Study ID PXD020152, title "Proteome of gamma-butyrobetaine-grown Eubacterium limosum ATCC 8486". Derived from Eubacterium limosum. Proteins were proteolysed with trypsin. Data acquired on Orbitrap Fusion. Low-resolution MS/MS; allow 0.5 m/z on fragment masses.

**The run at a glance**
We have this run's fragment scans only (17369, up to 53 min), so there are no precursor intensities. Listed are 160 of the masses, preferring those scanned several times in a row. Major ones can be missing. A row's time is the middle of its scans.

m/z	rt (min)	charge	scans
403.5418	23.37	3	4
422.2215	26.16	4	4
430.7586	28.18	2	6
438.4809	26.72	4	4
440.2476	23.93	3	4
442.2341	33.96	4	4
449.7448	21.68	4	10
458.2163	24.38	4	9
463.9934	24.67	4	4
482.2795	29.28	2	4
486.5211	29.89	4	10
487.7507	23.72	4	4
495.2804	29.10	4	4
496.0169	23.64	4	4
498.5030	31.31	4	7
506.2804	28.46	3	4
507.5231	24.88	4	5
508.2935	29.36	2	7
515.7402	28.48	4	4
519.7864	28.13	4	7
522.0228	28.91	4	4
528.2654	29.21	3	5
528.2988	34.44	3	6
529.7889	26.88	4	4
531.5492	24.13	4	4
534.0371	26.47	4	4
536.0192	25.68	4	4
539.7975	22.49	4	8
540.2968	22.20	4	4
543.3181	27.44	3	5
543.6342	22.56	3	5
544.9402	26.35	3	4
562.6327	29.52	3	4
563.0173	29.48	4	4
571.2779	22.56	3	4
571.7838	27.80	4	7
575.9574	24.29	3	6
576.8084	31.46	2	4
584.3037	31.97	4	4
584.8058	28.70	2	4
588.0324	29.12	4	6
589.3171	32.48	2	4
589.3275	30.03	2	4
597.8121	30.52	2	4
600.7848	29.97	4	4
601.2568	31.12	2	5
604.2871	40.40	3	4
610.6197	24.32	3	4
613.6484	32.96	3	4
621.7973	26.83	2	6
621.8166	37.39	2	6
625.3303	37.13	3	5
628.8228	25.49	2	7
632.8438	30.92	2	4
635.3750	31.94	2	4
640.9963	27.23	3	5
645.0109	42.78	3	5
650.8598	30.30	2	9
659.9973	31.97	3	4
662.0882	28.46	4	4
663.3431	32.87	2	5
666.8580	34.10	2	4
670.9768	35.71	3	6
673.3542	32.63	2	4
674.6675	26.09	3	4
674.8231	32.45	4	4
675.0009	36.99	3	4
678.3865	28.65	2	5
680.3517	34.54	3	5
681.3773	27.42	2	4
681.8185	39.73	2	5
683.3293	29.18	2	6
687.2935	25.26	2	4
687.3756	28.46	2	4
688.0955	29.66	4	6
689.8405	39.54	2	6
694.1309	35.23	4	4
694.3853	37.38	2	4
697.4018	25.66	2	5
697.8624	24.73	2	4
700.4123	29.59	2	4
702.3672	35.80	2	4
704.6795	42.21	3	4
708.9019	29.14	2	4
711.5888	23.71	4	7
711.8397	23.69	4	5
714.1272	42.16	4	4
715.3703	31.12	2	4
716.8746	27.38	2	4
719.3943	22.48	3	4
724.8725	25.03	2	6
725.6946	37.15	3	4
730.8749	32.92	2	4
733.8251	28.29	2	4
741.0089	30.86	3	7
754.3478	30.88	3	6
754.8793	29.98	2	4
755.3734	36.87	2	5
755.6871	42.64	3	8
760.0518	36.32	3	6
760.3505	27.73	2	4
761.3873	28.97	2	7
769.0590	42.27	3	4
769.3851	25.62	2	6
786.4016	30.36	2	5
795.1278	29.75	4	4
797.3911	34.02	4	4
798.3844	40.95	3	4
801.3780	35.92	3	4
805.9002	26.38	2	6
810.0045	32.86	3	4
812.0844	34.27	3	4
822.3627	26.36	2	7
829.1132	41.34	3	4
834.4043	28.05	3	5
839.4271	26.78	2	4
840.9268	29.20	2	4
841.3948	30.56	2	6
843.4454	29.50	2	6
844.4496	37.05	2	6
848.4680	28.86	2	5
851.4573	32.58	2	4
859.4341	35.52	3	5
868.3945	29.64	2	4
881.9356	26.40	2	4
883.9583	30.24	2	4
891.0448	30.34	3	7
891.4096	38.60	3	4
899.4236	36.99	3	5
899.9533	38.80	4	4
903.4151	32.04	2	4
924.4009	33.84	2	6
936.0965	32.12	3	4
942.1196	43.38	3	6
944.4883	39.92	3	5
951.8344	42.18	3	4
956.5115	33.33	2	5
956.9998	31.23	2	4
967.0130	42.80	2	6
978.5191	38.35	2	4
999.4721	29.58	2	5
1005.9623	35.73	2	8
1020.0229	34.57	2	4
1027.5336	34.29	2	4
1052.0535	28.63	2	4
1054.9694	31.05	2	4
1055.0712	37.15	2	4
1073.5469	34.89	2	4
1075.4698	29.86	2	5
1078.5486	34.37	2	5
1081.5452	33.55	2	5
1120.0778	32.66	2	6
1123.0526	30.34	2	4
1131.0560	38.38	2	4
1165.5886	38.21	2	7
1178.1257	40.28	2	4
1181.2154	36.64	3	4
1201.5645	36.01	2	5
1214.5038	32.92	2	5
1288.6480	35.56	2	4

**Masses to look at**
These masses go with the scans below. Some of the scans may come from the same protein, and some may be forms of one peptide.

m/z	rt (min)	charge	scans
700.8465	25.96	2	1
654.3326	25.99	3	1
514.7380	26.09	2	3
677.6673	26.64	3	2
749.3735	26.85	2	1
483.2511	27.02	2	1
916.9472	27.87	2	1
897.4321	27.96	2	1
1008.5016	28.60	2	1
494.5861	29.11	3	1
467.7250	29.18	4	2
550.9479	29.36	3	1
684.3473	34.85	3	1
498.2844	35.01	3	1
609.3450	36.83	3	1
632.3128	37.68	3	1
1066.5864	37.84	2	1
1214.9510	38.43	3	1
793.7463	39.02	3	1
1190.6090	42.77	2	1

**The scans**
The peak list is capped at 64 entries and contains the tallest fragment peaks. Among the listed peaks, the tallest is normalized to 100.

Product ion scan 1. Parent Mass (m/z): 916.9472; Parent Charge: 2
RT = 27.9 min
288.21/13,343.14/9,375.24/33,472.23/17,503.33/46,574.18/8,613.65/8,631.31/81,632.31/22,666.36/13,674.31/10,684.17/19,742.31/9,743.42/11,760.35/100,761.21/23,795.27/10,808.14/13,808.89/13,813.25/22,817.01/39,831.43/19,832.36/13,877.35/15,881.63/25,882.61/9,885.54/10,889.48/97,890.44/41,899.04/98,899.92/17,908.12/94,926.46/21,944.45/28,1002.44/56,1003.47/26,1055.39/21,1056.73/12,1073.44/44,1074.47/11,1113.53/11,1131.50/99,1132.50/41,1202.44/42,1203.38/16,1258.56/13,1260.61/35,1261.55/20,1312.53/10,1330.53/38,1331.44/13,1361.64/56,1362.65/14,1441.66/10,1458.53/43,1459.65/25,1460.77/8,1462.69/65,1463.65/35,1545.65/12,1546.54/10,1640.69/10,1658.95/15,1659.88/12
Leading candidate: AEGLTTEELEEQQSLR
Assignment confidence: 99%
Annotation: [(288.21, "y_2"), (375.24, "y_3"), (503.33, "y_4"), (631.31, "y_5"), (760.35, "y_6"), (889.48, "y_7"), (1002.44, "y_8"), (1131.50, "y_9"), (1260.61, "y_10"), (1361.64, "y_11"), (1462.69, "y_12"), (817.01, "y_14++"), (881.63, "y_15++"), (472.23, "b_5"), (831.43, "b_8"), (944.45, "b_9"), (1073.44, "b_10"), (1202.44, "b_11"), (1330.53, "b_12"), (1458.53, "b_13"), (1545.65, "b_14"), (742.31, "y_6-H2O"), (743.42, "y_6-NH3"), (1113.53, "y_9-H2O"), (684.17, "b_7-H2O"), (813.25, "b_8-H2O"), (926.46, "b_9-H2O"), (1055.39, "b_10-H2O"), (1312.53, "b_12-H2O"), (1441.66, "b_13-NH3"), (1640.69, "b_15-H2O"), (343.14, "a_4"), (674.31, "a_7"), (908.12, "prec-H2O++"), (632.31, "y_5 isotope"), (761.21, "y_6 isotope"), (832.36, "b_8 isotope"), (890.44, "y_7 isotope"), (1003.47, "y_8 isotope"), (1074.47, "b_10 isotope"), (1132.50, "y_9 isotope"), (1203.38, "b_11 isotope"), (1261.55, "y_10 isotope"), (1331.44, "b_12 isotope"), (1362.65, "y_11 isotope"), (1459.65, "b_13 isotope"), (1463.65, "y_12 isotope"), (1546.54, "b_14 isotope")]

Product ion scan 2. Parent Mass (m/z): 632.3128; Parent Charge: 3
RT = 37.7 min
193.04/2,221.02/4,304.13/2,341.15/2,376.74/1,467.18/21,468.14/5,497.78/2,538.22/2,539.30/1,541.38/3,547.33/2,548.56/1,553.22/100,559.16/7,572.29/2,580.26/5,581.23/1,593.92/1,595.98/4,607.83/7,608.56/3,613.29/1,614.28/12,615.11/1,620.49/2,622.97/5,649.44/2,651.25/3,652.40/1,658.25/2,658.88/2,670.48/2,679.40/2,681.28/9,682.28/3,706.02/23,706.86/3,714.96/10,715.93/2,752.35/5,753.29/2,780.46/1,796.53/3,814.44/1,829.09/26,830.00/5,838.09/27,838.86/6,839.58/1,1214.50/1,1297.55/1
Leading candidate: GYPGYLYTDLATLYER
Assignment confidence: 99%
Annotation: [(304.13, "y_2"), (467.18, "y_3"), (580.26, "y_4"), (681.28, "y_5"), (752.35, "y_6"), (541.38, "y_9++"), (622.97, "y_10++"), (838.09, "y_14++"), (221.02, "b_2"), (538.22, "b_5"), (651.25, "b_6"), (572.29, "b_10++"), (1214.50, "b_11"), (607.83, "b_11++"), (714.96, "b_13++"), (796.53, "b_14++"), (829.09, "y_14-H2O++"), (649.44, "b_12-H2O++"), (706.02, "b_13-H2O++"), (193.04, "a_2"), (614.28, "y_10-NH3++ or y_10-H2O++"), (468.14, "y_3 isotope"), (581.23, "y_4 isotope"), (652.40, "b_6 isotope"), (682.28, "y_5 isotope"), (753.29, "y_6 isotope")]

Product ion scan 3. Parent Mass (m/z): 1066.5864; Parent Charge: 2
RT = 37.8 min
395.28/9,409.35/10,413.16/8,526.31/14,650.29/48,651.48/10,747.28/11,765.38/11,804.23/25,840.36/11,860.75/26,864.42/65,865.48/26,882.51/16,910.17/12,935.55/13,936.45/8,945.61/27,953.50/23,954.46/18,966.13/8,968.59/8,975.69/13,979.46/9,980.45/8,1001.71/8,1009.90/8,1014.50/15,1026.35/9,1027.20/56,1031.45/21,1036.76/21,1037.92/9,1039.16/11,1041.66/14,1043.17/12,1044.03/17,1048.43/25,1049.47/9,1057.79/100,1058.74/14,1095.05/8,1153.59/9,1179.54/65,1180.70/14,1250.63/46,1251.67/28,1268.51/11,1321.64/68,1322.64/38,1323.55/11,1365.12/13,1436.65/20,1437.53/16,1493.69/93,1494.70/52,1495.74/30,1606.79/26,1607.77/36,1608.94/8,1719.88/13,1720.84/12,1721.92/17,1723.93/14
Leading candidate: ELAVILGDAALSDVDKIYAR
Assignment confidence: 99%
Annotation: [(650.29, "y_5"), (765.38, "y_6"), (864.42, "y_7"), (979.46, "y_8"), (1179.54, "y_10"), (1250.63, "y_11"), (1321.64, "y_12"), (1436.65, "y_13"), (1493.69, "y_14"), (1606.79, "y_15"), (1719.88, "y_16"), (910.17, "y_17++"), (945.61, "y_18++"), (413.16, "b_4"), (526.31, "b_5"), (882.51, "b_9"), (953.50, "b_10"), (1153.59, "b_12"), (1268.51, "b_13"), (1723.93, "b_17"), (1048.43, "y_9-H2O"), (395.28, "b_4-H2O"), (747.28, "y_14++ or y_6-H2O"), (1057.79, "prec-H2O++"), (651.48, "y_5 isotope"), (865.48, "y_7 isotope"), (1180.70, "y_10 isotope"), (1251.67, "y_11 isotope"), (1322.64, "y_12 isotope"), (1437.53, "y_13 isotope"), (1494.70, "y_14 isotope"), (1720.84, "y_16 isotope")]

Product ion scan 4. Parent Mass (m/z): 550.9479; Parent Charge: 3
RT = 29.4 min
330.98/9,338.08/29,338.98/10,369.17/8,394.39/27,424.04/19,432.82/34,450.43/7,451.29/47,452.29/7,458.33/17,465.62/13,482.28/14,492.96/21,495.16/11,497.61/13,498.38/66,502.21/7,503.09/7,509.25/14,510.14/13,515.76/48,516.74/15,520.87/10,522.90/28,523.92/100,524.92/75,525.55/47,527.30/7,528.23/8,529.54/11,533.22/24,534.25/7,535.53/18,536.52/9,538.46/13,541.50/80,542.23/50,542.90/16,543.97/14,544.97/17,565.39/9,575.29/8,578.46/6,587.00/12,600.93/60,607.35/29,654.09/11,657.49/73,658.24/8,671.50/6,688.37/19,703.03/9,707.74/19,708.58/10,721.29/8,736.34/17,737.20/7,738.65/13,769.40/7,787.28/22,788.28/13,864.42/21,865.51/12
Leading candidate: TAC(cam)QNLVQEGVLYR
Assignment confidence: 99%
Annotation: [(338.08, "y_2"), (451.29, "y_3"), (607.35, "y_5"), (736.34, "y_6"), (864.42, "y_7"), (432.82, "y_7++"), (482.28, "y_8++"), (575.29, "b_5"), (688.37, "b_6"), (787.28, "b_7"), (394.39, "b_7++"), (458.33, "b_8++"), (522.90, "b_9++"), (600.93, "b_11++"), (657.49, "b_12++"), (769.40, "b_7-H2O"), (542.23, "b_10-H2O++"), (452.29, "y_3 isotope"), (737.20, "y_6 isotope"), (788.28, "b_7 isotope"), (865.51, "y_7 isotope")]

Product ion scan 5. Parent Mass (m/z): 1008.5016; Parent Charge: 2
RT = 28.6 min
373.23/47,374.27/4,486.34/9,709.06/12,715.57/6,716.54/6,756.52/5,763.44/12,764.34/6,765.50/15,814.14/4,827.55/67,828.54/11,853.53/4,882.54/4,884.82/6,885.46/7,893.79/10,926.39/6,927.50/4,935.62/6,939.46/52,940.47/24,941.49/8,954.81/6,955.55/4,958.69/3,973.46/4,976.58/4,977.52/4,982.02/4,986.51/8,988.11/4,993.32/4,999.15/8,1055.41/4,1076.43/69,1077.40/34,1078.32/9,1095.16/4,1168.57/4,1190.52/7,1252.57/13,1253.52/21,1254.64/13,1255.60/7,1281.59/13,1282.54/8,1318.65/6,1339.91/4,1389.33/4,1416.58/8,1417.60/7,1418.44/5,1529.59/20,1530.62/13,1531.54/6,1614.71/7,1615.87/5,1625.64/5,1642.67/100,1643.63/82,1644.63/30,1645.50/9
Leading candidate: VFDGMGRPTDGGPEIIPEK as its M+1 isotope
Assignment confidence: 99%
Annotation: [(373.23, "y_3"), (486.34, "y_4"), (882.54, "y_8"), (939.46, "y_9"), (1252.57, "y_12"), (827.55, "y_16++"), (884.82, "y_17++"), (958.69, "y_18++"), (763.44, "b_7"), (1076.43, "b_10"), (1190.52, "b_12"), (1416.58, "b_14"), (709.06, "b_14++"), (1529.59, "b_15"), (765.50, "b_15++"), (1642.67, "b_16"), (1625.64, "b_16-NH3"), (1614.71, "a_16"), (999.15, "prec-H2O++"), (374.27, "y_3 isotope"), (764.34, "b_7 isotope"), (940.47, "y_9 isotope"), (1077.40, "b_10 isotope"), (1417.60, "b_14 isotope"), (1530.62, "b_15 isotope"), (1643.63, "b_16 isotope")]

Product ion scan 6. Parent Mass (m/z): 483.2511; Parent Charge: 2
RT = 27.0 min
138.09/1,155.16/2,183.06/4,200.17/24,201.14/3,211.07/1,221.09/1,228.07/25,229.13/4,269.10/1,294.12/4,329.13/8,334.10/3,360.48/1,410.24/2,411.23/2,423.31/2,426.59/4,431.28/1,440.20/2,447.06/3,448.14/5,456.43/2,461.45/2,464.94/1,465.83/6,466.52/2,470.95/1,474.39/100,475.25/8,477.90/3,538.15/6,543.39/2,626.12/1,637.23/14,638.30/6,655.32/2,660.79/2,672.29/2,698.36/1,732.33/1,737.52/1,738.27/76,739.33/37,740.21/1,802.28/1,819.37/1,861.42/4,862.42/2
Leading candidate: NLTVDEFK
Assignment confidence: 99%
Annotation: [(294.12, "y_2"), (538.15, "y_4"), (637.23, "y_5"), (738.27, "y_6"), (228.07, "b_2"), (329.13, "b_3"), (410.24, "b_4-H2O"), (200.17, "a_2"), (474.39, "prec-H2O++"), (638.30, "y_5 isotope"), (739.33, "y_6 isotope")]

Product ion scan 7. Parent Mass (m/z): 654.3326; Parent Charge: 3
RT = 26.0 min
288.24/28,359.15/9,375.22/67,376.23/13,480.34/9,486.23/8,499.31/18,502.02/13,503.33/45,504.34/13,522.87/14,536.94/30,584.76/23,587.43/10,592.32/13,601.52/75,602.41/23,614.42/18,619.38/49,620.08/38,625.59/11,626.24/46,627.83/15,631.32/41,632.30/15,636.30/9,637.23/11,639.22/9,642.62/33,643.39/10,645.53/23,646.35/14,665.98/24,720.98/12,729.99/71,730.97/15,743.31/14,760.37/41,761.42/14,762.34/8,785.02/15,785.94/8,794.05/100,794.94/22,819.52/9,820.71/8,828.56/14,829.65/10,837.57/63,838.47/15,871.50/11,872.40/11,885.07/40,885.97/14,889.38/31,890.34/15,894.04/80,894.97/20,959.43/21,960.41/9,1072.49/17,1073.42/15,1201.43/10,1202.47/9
Against scan 1, this peptide measures about 128.10 Da heavier. Recurring here: that scan's y_2, y_3, y_4, y_5, y_6 and y_7. Shifted by that mass: that scan's b_8 to 959.43 (b_9 here), b_9 to 1072.49 (b_10 here).
Leading candidate: KAEGLTTEELEEQQSLR
Assignment confidence: 99%
Annotation: [(288.24, "y_2"), (375.22, "y_3"), (503.33, "y_4"), (631.32, "y_5"), (760.37, "y_6"), (889.38, "y_7"), (502.02, "y_8++"), (499.31, "b_5"), (959.43, "b_9"), (480.34, "b_9++"), (1072.49, "b_10"), (536.94, "b_10++"), (601.52, "b_11++"), (665.98, "b_12++"), (729.99, "b_13++"), (794.05, "b_14++"), (837.57, "b_15++"), (894.04, "b_16++"), (486.23, "y_4-NH3"), (743.31, "y_6-NH3"), (592.32, "b_11-H2O++"), (720.98, "b_13-H2O++"), (785.02, "b_14-H2O++"), (828.56, "b_15-H2O++"), (885.07, "b_16-H2O++"), (376.23, "y_3 isotope"), (504.34, "y_4 isotope"), (632.30, "y_5 isotope"), (761.42, "y_6 isotope"), (890.34, "y_7 isotope"), (960.41, "b_9 isotope")]

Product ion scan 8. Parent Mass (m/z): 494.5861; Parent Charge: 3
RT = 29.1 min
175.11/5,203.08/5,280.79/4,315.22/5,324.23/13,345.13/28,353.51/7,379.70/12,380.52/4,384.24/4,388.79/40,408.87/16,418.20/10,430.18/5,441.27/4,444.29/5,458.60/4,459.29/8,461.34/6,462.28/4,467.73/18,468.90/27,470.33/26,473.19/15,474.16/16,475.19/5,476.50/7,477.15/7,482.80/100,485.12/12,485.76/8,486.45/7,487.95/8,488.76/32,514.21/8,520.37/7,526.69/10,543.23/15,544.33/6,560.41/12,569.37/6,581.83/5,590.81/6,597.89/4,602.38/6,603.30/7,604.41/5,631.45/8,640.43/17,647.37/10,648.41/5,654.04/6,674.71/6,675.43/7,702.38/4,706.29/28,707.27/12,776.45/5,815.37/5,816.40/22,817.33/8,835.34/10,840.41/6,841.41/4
Leading candidate: AMVQLYESSQGLR
Assignment confidence: 99%
Annotation: [(345.13, "y_3"), (473.19, "y_4"), (647.37, "y_6"), (324.23, "y_6++"), (776.45, "y_7"), (388.79, "y_7++"), (470.33, "y_8++"), (526.69, "y_9++"), (590.81, "y_10++"), (640.43, "y_11++"), (203.08, "b_2"), (430.18, "b_4"), (543.23, "b_5"), (706.29, "b_6"), (835.34, "b_7"), (418.20, "b_7++"), (379.70, "y_7-H2O++"), (560.41, "b_10-H2O++ or y_5"), (488.76, "prec-H2O+++"), (544.33, "b_5 isotope"), (648.41, "y_6 isotope"), (707.27, "b_6 isotope")]

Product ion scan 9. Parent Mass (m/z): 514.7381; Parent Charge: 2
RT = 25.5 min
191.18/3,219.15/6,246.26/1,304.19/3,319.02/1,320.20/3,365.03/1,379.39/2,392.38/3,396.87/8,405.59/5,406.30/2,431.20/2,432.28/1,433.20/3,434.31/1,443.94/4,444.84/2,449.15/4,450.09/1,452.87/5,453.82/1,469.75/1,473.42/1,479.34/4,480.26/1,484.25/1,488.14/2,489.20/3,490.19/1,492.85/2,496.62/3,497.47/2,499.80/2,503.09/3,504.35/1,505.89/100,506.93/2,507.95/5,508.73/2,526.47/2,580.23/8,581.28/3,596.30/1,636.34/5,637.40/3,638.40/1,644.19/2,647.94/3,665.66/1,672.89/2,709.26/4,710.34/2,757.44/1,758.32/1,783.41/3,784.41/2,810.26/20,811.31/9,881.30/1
Leading candidate: FATEFEER
Assignment confidence: 99%
Annotation: [(304.19, "y_2"), (433.20, "y_3"), (580.23, "y_4"), (709.26, "y_5"), (810.26, "y_6"), (219.15, "b_2"), (320.20, "b_3"), (449.15, "b_4"), (191.18, "a_2"), (505.89, "prec-H2O++"), (434.31, "y_3 isotope"), (450.09, "b_4 isotope"), (581.28, "y_4 isotope"), (710.34, "y_5 isotope"), (811.31, "y_6 isotope")]

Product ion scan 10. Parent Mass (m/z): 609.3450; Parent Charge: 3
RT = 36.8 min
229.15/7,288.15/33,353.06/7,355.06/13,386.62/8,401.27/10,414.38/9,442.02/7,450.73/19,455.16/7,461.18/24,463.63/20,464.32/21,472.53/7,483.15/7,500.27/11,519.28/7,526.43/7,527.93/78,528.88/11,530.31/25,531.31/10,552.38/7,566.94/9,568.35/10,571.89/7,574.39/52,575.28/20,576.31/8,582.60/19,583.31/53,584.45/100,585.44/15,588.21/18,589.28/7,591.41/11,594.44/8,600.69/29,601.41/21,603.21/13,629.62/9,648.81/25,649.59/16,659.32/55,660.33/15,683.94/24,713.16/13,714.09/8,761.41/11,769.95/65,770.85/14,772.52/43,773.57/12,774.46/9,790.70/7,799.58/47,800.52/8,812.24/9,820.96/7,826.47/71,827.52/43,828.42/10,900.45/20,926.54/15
Leading candidate: NNPKPLYVQLEELIR
Assignment confidence: 99%
Annotation: [(288.15, "y_2"), (401.27, "y_3"), (530.31, "y_4"), (659.32, "y_5"), (772.52, "y_6"), (386.62, "y_6++"), (900.45, "y_7"), (450.73, "y_7++"), (500.27, "y_8++"), (799.58, "y_13++"), (229.15, "b_2"), (414.38, "b_7++"), (926.54, "b_8"), (463.63, "b_8++"), (527.93, "b_9++"), (584.45, "b_10++"), (648.81, "b_11++"), (769.95, "b_13++"), (826.47, "b_14++"), (531.31, "y_4 isotope"), (660.33, "y_5 isotope"), (773.57, "y_6 isotope")]

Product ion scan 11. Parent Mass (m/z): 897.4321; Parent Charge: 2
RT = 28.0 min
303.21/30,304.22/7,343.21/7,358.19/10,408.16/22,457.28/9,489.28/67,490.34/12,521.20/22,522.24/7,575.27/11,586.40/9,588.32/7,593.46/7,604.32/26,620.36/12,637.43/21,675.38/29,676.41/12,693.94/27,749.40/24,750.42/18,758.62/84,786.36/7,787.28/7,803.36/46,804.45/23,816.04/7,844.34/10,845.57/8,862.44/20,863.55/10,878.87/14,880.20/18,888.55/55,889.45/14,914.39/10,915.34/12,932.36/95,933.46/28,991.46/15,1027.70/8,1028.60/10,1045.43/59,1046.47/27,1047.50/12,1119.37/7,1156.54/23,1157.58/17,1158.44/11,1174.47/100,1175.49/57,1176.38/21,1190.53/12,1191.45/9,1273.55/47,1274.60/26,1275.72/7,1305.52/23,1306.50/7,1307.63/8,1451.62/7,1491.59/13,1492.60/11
Leading candidate: YDELVEIEQADGEKR
Assignment confidence: 99%
Annotation: [(303.21, "y_2"), (489.28, "y_4"), (604.32, "y_5"), (675.38, "y_6"), (803.36, "y_7"), (932.36, "y_8"), (1045.43, "y_9"), (1174.47, "y_10"), (1273.55, "y_11"), (637.43, "y_11++"), (693.94, "y_12++"), (758.62, "y_13++"), (816.04, "y_14++"), (408.16, "b_3"), (521.20, "b_4"), (620.36, "b_5"), (749.40, "b_6"), (862.44, "b_7"), (991.46, "b_8"), (1119.37, "b_9"), (1190.53, "b_10"), (1305.52, "b_11"), (1491.59, "b_13"), (786.36, "y_7-NH3"), (914.39, "y_8-H2O"), (1156.54, "y_10-H2O"), (844.34, "b_7-H2O"), (888.55, "prec-H2O++"), (490.34, "y_4 isotope"), (522.24, "b_4 isotope"), (676.41, "y_6 isotope"), (804.45, "y_7 isotope"), (863.55, "b_7 isotope"), (933.46, "y_8 isotope"), (1046.47, "y_9 isotope"), (1175.49, "y_10 isotope"), (1191.45, "b_10 isotope"), (1274.60, "y_11 isotope"), (1306.50, "b_11 isotope"), (1492.60, "b_13 isotope")]

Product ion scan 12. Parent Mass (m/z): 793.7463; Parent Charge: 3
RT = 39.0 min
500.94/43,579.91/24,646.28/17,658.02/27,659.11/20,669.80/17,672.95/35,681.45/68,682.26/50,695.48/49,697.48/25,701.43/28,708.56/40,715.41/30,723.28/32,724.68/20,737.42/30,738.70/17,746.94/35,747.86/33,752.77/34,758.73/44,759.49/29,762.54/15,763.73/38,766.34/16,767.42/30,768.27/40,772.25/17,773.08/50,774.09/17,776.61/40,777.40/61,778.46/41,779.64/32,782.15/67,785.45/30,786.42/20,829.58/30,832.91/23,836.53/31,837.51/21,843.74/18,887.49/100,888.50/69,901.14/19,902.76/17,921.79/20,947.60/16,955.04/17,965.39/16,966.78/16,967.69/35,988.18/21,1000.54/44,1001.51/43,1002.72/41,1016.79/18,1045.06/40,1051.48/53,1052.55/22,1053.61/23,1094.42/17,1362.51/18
Leading candidate: DYPAEFIQTGVSAIDGLNTLVR
Assignment confidence: 99%
Annotation: [(715.41, "y_6"), (887.49, "y_8"), (1000.54, "y_9"), (500.94, "y_9++"), (579.91, "y_11++"), (658.02, "y_13++"), (708.56, "y_14++"), (902.76, "y_17++"), (1051.48, "y_20++"), (723.28, "b_6"), (836.53, "b_7"), (746.94, "b_14++"), (832.91, "b_16++"), (697.48, "y_6-H2O"), (681.45, "b_13-H2O++"), (988.18, "b_19-H2O++"), (772.25, "y_7 or y_15++"), (1053.61, "b_20++ or y_10-H2O"), (837.51, "b_7 isotope"), (888.50, "y_8 isotope")]

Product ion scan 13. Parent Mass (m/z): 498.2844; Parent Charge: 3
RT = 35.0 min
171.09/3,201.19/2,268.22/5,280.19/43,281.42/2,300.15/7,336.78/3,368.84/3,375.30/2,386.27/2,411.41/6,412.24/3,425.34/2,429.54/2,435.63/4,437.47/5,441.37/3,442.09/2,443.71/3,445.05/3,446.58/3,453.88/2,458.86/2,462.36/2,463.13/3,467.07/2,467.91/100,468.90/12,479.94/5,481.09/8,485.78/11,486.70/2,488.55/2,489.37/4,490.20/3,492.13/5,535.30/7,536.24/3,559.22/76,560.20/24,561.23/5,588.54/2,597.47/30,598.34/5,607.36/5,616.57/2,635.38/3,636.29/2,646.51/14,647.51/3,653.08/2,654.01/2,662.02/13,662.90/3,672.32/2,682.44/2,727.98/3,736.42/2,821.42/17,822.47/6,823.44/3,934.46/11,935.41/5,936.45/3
Leading candidate: GIEPPIDVLPSLSR
Assignment confidence: 99%
Annotation: [(559.22, "y_5"), (280.19, "y_5++"), (672.32, "y_6"), (386.27, "y_7++"), (443.71, "y_8++"), (597.47, "y_11++"), (662.02, "y_12++"), (171.09, "b_2"), (300.15, "b_3"), (607.36, "b_6"), (821.42, "b_8"), (934.46, "b_9"), (467.91, "b_9++"), (560.20, "y_5 isotope"), (822.47, "b_8 isotope"), (935.41, "b_9 isotope")]

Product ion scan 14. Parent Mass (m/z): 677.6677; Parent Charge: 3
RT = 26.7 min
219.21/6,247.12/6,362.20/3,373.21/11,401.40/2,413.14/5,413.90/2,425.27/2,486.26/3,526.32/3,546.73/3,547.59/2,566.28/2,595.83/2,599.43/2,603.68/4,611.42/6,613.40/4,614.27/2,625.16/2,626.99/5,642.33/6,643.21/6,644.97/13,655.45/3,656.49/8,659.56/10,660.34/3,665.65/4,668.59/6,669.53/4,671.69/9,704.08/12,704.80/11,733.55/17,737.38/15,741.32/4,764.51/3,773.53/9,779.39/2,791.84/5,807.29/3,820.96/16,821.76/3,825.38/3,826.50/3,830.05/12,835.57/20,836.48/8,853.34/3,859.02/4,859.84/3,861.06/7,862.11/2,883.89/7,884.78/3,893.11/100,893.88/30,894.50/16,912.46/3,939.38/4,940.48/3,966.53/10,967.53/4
Leading candidate: VFDGM(ox)GRPTDGGPEIIPEK
Assignment confidence: 99%
Annotation: [(373.21, "y_3"), (486.26, "y_4"), (599.43, "y_5"), (825.38, "y_7"), (939.38, "y_9"), (626.99, "y_12++"), (704.80, "y_13++"), (733.55, "y_14++"), (835.57, "y_16++"), (893.11, "y_17++"), (966.53, "y_18++"), (644.97, "y_18+++"), (247.12, "b_2"), (362.20, "b_3"), (779.39, "b_7"), (546.73, "b_10++"), (773.53, "b_15++"), (830.05, "b_16++"), (820.96, "b_16-H2O++"), (219.21, "a_2"), (671.69, "prec-H2O+++"), (940.48, "y_9 isotope")]

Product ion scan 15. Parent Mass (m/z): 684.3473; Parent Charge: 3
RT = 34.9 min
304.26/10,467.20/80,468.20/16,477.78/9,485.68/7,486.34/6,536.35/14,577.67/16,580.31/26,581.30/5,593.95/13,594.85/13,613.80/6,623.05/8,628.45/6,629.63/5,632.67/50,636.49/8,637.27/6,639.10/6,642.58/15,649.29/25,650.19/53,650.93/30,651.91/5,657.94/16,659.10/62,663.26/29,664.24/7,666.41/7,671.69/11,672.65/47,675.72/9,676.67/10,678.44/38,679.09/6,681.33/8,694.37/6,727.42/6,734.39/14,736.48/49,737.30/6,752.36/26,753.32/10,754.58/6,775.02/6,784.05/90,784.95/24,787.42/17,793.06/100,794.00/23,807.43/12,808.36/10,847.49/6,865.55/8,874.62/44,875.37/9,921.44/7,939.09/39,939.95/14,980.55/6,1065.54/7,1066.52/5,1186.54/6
Compared with scan 2, this peptide measures about 156.10 Da heavier. Shared peaks include scan 2's y_2, y_3, y_4, y_5, y_6 and y_10++. Shifted by that mass, divided by the ion's charge: that scan's b_5 to 694.37 (b_6 here), b_6 to 807.43 (b_7 here), b_10++ to 650.19 (b_11++ here), b_13++ to 793.06 (b_14++ here), b_14++ to 874.62 (b_15++ here).
Leading candidate: RGYPGYLYTDLATLYER
Assignment confidence: 99%
Annotation: [(304.26, "y_2"), (467.20, "y_3"), (580.31, "y_4"), (681.33, "y_5"), (752.36, "y_6"), (980.55, "y_8"), (623.05, "y_10++"), (694.37, "b_6"), (807.43, "b_7"), (485.68, "b_8++"), (536.35, "b_9++"), (1186.54, "b_10"), (593.95, "b_10++"), (650.19, "b_11++"), (736.48, "b_13++"), (793.06, "b_14++"), (874.62, "b_15++"), (939.09, "b_16++"), (663.26, "y_5-H2O"), (734.39, "y_6-H2O"), (847.49, "y_7-H2O"), (613.80, "y_10-H2O++"), (727.42, "b_13-H2O++"), (784.05, "b_14-H2O++"), (666.41, "a_6"), (678.44, "prec-H2O+++"), (468.20, "y_3 isotope"), (581.30, "y_4 isotope"), (753.32, "y_6 isotope")]

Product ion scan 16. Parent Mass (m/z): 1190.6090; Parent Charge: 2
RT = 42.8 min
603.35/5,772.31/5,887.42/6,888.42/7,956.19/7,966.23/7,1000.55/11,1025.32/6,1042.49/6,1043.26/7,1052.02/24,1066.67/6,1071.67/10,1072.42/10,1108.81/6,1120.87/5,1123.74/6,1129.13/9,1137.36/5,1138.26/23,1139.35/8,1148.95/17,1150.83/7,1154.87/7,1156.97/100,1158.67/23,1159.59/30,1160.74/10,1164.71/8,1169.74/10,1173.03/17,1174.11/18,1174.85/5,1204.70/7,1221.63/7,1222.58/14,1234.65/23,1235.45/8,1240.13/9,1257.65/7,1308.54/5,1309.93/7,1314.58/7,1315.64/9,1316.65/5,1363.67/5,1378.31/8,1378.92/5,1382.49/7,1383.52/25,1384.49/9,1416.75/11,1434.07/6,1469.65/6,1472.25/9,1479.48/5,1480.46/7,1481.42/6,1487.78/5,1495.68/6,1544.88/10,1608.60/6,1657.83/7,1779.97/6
Leading candidate: DYPAEFIQ(deam)TGVSAIDGLNTLVR
Assignment confidence: 70%
Annotation: [(887.42, "y_8"), (1000.55, "y_9"), (1071.67, "y_10"), (1158.67, "y_11"), (1257.65, "y_12"), (1544.88, "y_15"), (1657.83, "y_16"), (1222.58, "b_11"), (1204.70, "b_11-H2O"), (1363.67, "b_13-NH3")]

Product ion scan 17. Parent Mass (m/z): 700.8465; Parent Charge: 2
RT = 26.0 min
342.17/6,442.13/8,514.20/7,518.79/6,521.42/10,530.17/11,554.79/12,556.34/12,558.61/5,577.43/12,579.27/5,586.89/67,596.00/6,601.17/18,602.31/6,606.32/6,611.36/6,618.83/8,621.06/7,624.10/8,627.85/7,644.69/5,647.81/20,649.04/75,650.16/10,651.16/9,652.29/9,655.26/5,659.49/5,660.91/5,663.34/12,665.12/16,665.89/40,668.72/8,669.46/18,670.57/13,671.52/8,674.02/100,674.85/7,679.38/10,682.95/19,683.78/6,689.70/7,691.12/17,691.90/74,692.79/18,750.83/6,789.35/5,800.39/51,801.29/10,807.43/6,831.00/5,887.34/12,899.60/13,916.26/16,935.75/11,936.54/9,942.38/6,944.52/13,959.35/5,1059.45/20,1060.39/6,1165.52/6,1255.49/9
Leading candidate: LDIN(deam)GSPM(ox)NPVAR
Assignment confidence: 99%
Annotation: [(442.13, "y_4"), (556.34, "y_5"), (800.39, "y_7"), (887.34, "y_8"), (944.52, "y_9"), (1059.45, "y_10"), (530.17, "y_10++"), (586.89, "y_11++"), (342.17, "b_3"), (514.20, "b_5"), (601.17, "b_6"), (959.35, "b_9"), (521.42, "y_10-H2O++"), (942.38, "b_9-NH3"), (691.90, "prec-H2O++"), (602.31, "b_6 isotope"), (801.29, "y_7 isotope"), (1060.39, "y_10 isotope")]

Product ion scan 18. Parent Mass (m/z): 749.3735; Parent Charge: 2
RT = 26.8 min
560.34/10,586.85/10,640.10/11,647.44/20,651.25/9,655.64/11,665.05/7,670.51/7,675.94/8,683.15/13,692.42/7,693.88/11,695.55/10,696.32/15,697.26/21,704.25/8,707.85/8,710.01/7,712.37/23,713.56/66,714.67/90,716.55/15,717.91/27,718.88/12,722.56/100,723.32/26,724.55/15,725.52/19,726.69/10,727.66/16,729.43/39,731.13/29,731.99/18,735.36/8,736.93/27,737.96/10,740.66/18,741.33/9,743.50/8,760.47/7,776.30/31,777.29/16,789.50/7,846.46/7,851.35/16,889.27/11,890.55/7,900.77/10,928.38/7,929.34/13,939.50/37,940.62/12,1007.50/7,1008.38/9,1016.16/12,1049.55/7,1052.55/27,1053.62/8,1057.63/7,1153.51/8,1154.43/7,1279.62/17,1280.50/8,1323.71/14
Compared with scan 8, this peptide measures about 16.00 Da heavier. Recurring here: that scan's y_6 and y_7. Moved by the same mass: scan 8's b_6 to 722.56, b_7 to 851.35.
Leading candidate: AM(ox)VQLYESSQGLR
Assignment confidence: 99%
Annotation: [(560.34, "y_5"), (647.44, "y_6"), (776.30, "y_7"), (939.50, "y_8"), (1052.55, "y_9"), (1279.62, "y_11"), (722.56, "b_6"), (851.35, "b_7"), (1153.51, "b_10"), (1323.71, "b_12"), (704.25, "b_6-H2O"), (1007.50, "b_9-H2O"), (1008.38, "b_9-NH3"), (740.66, "prec-H2O++"), (777.29, "y_7 isotope"), (940.62, "y_8 isotope"), (1053.62, "y_9 isotope"), (1154.43, "b_10 isotope"), (1280.50, "y_11 isotope")]

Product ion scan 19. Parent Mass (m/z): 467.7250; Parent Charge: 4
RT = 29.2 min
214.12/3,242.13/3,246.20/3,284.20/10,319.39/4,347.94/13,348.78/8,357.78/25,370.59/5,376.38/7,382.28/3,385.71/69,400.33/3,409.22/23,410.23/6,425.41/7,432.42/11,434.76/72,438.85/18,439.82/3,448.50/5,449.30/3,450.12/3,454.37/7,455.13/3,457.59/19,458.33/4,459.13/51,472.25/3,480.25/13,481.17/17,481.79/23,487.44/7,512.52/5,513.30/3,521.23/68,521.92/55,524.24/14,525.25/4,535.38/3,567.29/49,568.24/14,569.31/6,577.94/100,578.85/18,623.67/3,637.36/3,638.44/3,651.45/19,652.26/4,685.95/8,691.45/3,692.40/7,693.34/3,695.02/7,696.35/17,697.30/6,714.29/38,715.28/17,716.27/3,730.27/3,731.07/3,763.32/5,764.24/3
Leading candidate: KDHADTMNQLFSAYAR
Assignment confidence: 99%
Annotation: [(246.20, "y_2"), (409.22, "y_3"), (480.25, "y_4"), (714.29, "y_6"), (357.78, "y_6++"), (535.38, "y_9++"), (521.23, "b_9++"), (347.94, "b_9+++"), (577.94, "b_10++"), (385.71, "b_10+++"), (434.76, "b_11+++"), (696.35, "y_6-H2O"), (685.95, "b_12-H2O++"), (284.20, "b_5++ or y_5++"), (457.59, "b_8++ or b_12-H2O+++"), (567.29, "y_5 or b_5"), (651.45, "y_11++ or b_11++"), (410.23, "y_3 isotope"), (715.28, "y_6 isotope")]

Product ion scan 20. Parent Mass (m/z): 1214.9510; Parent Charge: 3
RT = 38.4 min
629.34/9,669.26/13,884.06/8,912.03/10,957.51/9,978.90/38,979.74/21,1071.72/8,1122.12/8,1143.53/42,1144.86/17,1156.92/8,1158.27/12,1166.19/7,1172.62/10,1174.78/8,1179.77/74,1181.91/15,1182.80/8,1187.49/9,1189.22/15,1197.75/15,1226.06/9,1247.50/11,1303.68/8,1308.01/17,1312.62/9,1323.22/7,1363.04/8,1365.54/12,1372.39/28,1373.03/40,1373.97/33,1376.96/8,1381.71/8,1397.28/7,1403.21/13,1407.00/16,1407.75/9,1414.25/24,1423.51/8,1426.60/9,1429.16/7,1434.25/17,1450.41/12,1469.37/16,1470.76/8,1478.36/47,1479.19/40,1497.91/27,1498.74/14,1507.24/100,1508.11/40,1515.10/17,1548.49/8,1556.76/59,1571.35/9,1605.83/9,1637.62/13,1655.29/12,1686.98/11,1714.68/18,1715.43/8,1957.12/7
Leading candidate: TISEVVGPLMLVDHVEGVKYDELVEIEQADGEK as its M+2 isotope
Assignment confidence: 85%
Also possible: TISEVVGPLMLVDHVEGVKYDELVEIEQ(deam)ADGEK as its M+1 isotope, probability 5%
Annotation under the best match: [(1637.62, "y_14"), (1308.01, "y_23++"), (1373.03, "y_24++"), (1478.36, "y_26++"), (1507.24, "y_27++"), (1556.76, "y_28++"), (1605.83, "y_29++"), (629.34, "b_6"), (1312.62, "b_24++"), (1376.96, "b_25++"), (1655.29, "b_30++"), (1469.37, "y_26-H2O++"), (1497.91, "b_27++ or y_27-H2O++")]

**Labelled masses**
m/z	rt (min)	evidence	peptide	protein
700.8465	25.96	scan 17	LDIN(deam)GSPM(ox)NPVAR	atpB
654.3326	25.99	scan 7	KAEGLTTEELEEQQSLR	UPF0291 protein PTZ04_11980 (A0ABT5UPU0)
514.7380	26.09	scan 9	FATEFEER	atpB
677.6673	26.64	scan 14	VFDGM(ox)GRPTDGGPEIIPEK	atpB
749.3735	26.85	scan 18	AM(ox)VQLYESSQGLR	atpB
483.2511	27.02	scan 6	NLTVDEFK	UPF0291 protein PTZ04_11980 (A0ABT5UPU0)
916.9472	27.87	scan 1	AEGLTTEELEEQQSLR	UPF0291 protein PTZ04_11980 (A0ABT5UPU0)
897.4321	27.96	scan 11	YDELVEIEQADGEKR	atpB
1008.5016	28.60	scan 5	VFDGMGRPTDGGPEIIPEK as its M+1 isotope	atpB
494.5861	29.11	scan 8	AMVQLYESSQGLR	atpB
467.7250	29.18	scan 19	KDHADTMNQLFSAYAR	atpB
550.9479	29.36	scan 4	TAC(cam)QNLVQEGVLYR	Transcriptional regulator (A0AAC9QTA3)
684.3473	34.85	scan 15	RGYPGYLYTDLATLYER	atpB
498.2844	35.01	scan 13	GIEPPIDVLPSLSR	atpB
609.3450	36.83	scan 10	NNPKPLYVQLEELIR	Transcriptional regulator (A0AAC9QTA3)
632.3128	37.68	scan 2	GYPGYLYTDLATLYER	atpB
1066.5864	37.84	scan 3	ELAVILGDAALSDVDKIYAR	atpB
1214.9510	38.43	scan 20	TISEVVGPLMLVDHVEGVKYDELVEIEQADGEK as its M+2 isotope	atpB
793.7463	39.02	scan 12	DYPAEFIQTGVSAIDGLNTLVR	atpB
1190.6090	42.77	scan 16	DYPAEFIQ(deam)TGVSAIDGLNTLVR (uncertain)	atpB, if the peptide is right

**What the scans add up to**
- Scans 1, 6 and 7: 3 peptides of UPF0291 protein PTZ04_11980 (PTZ04_11980, A0ABT5UPU0). These scans cover residues 18-34 and 262-269 of its 297 residues.
- Scans 2, 3, 5, 8, 9, 11, 12, 13, 14, 15, 17, 18, 19 and 20: 12 peptides of V-type ATP synthase beta chain (atpB, A0AAC9QWZ0). These scans cover residues 7-40, 52-64, 89-107, 109-143, 271-287, 337-350, 363-378 and 384-411 of its 469 residues. Scan 16 may belong here too.
- Scans 4 and 10: 2 peptides of Transcriptional regulator (B2M23_07000, A0AAC9QTA3). These scans cover residues 7-21 and 54-67 of its 244 residues.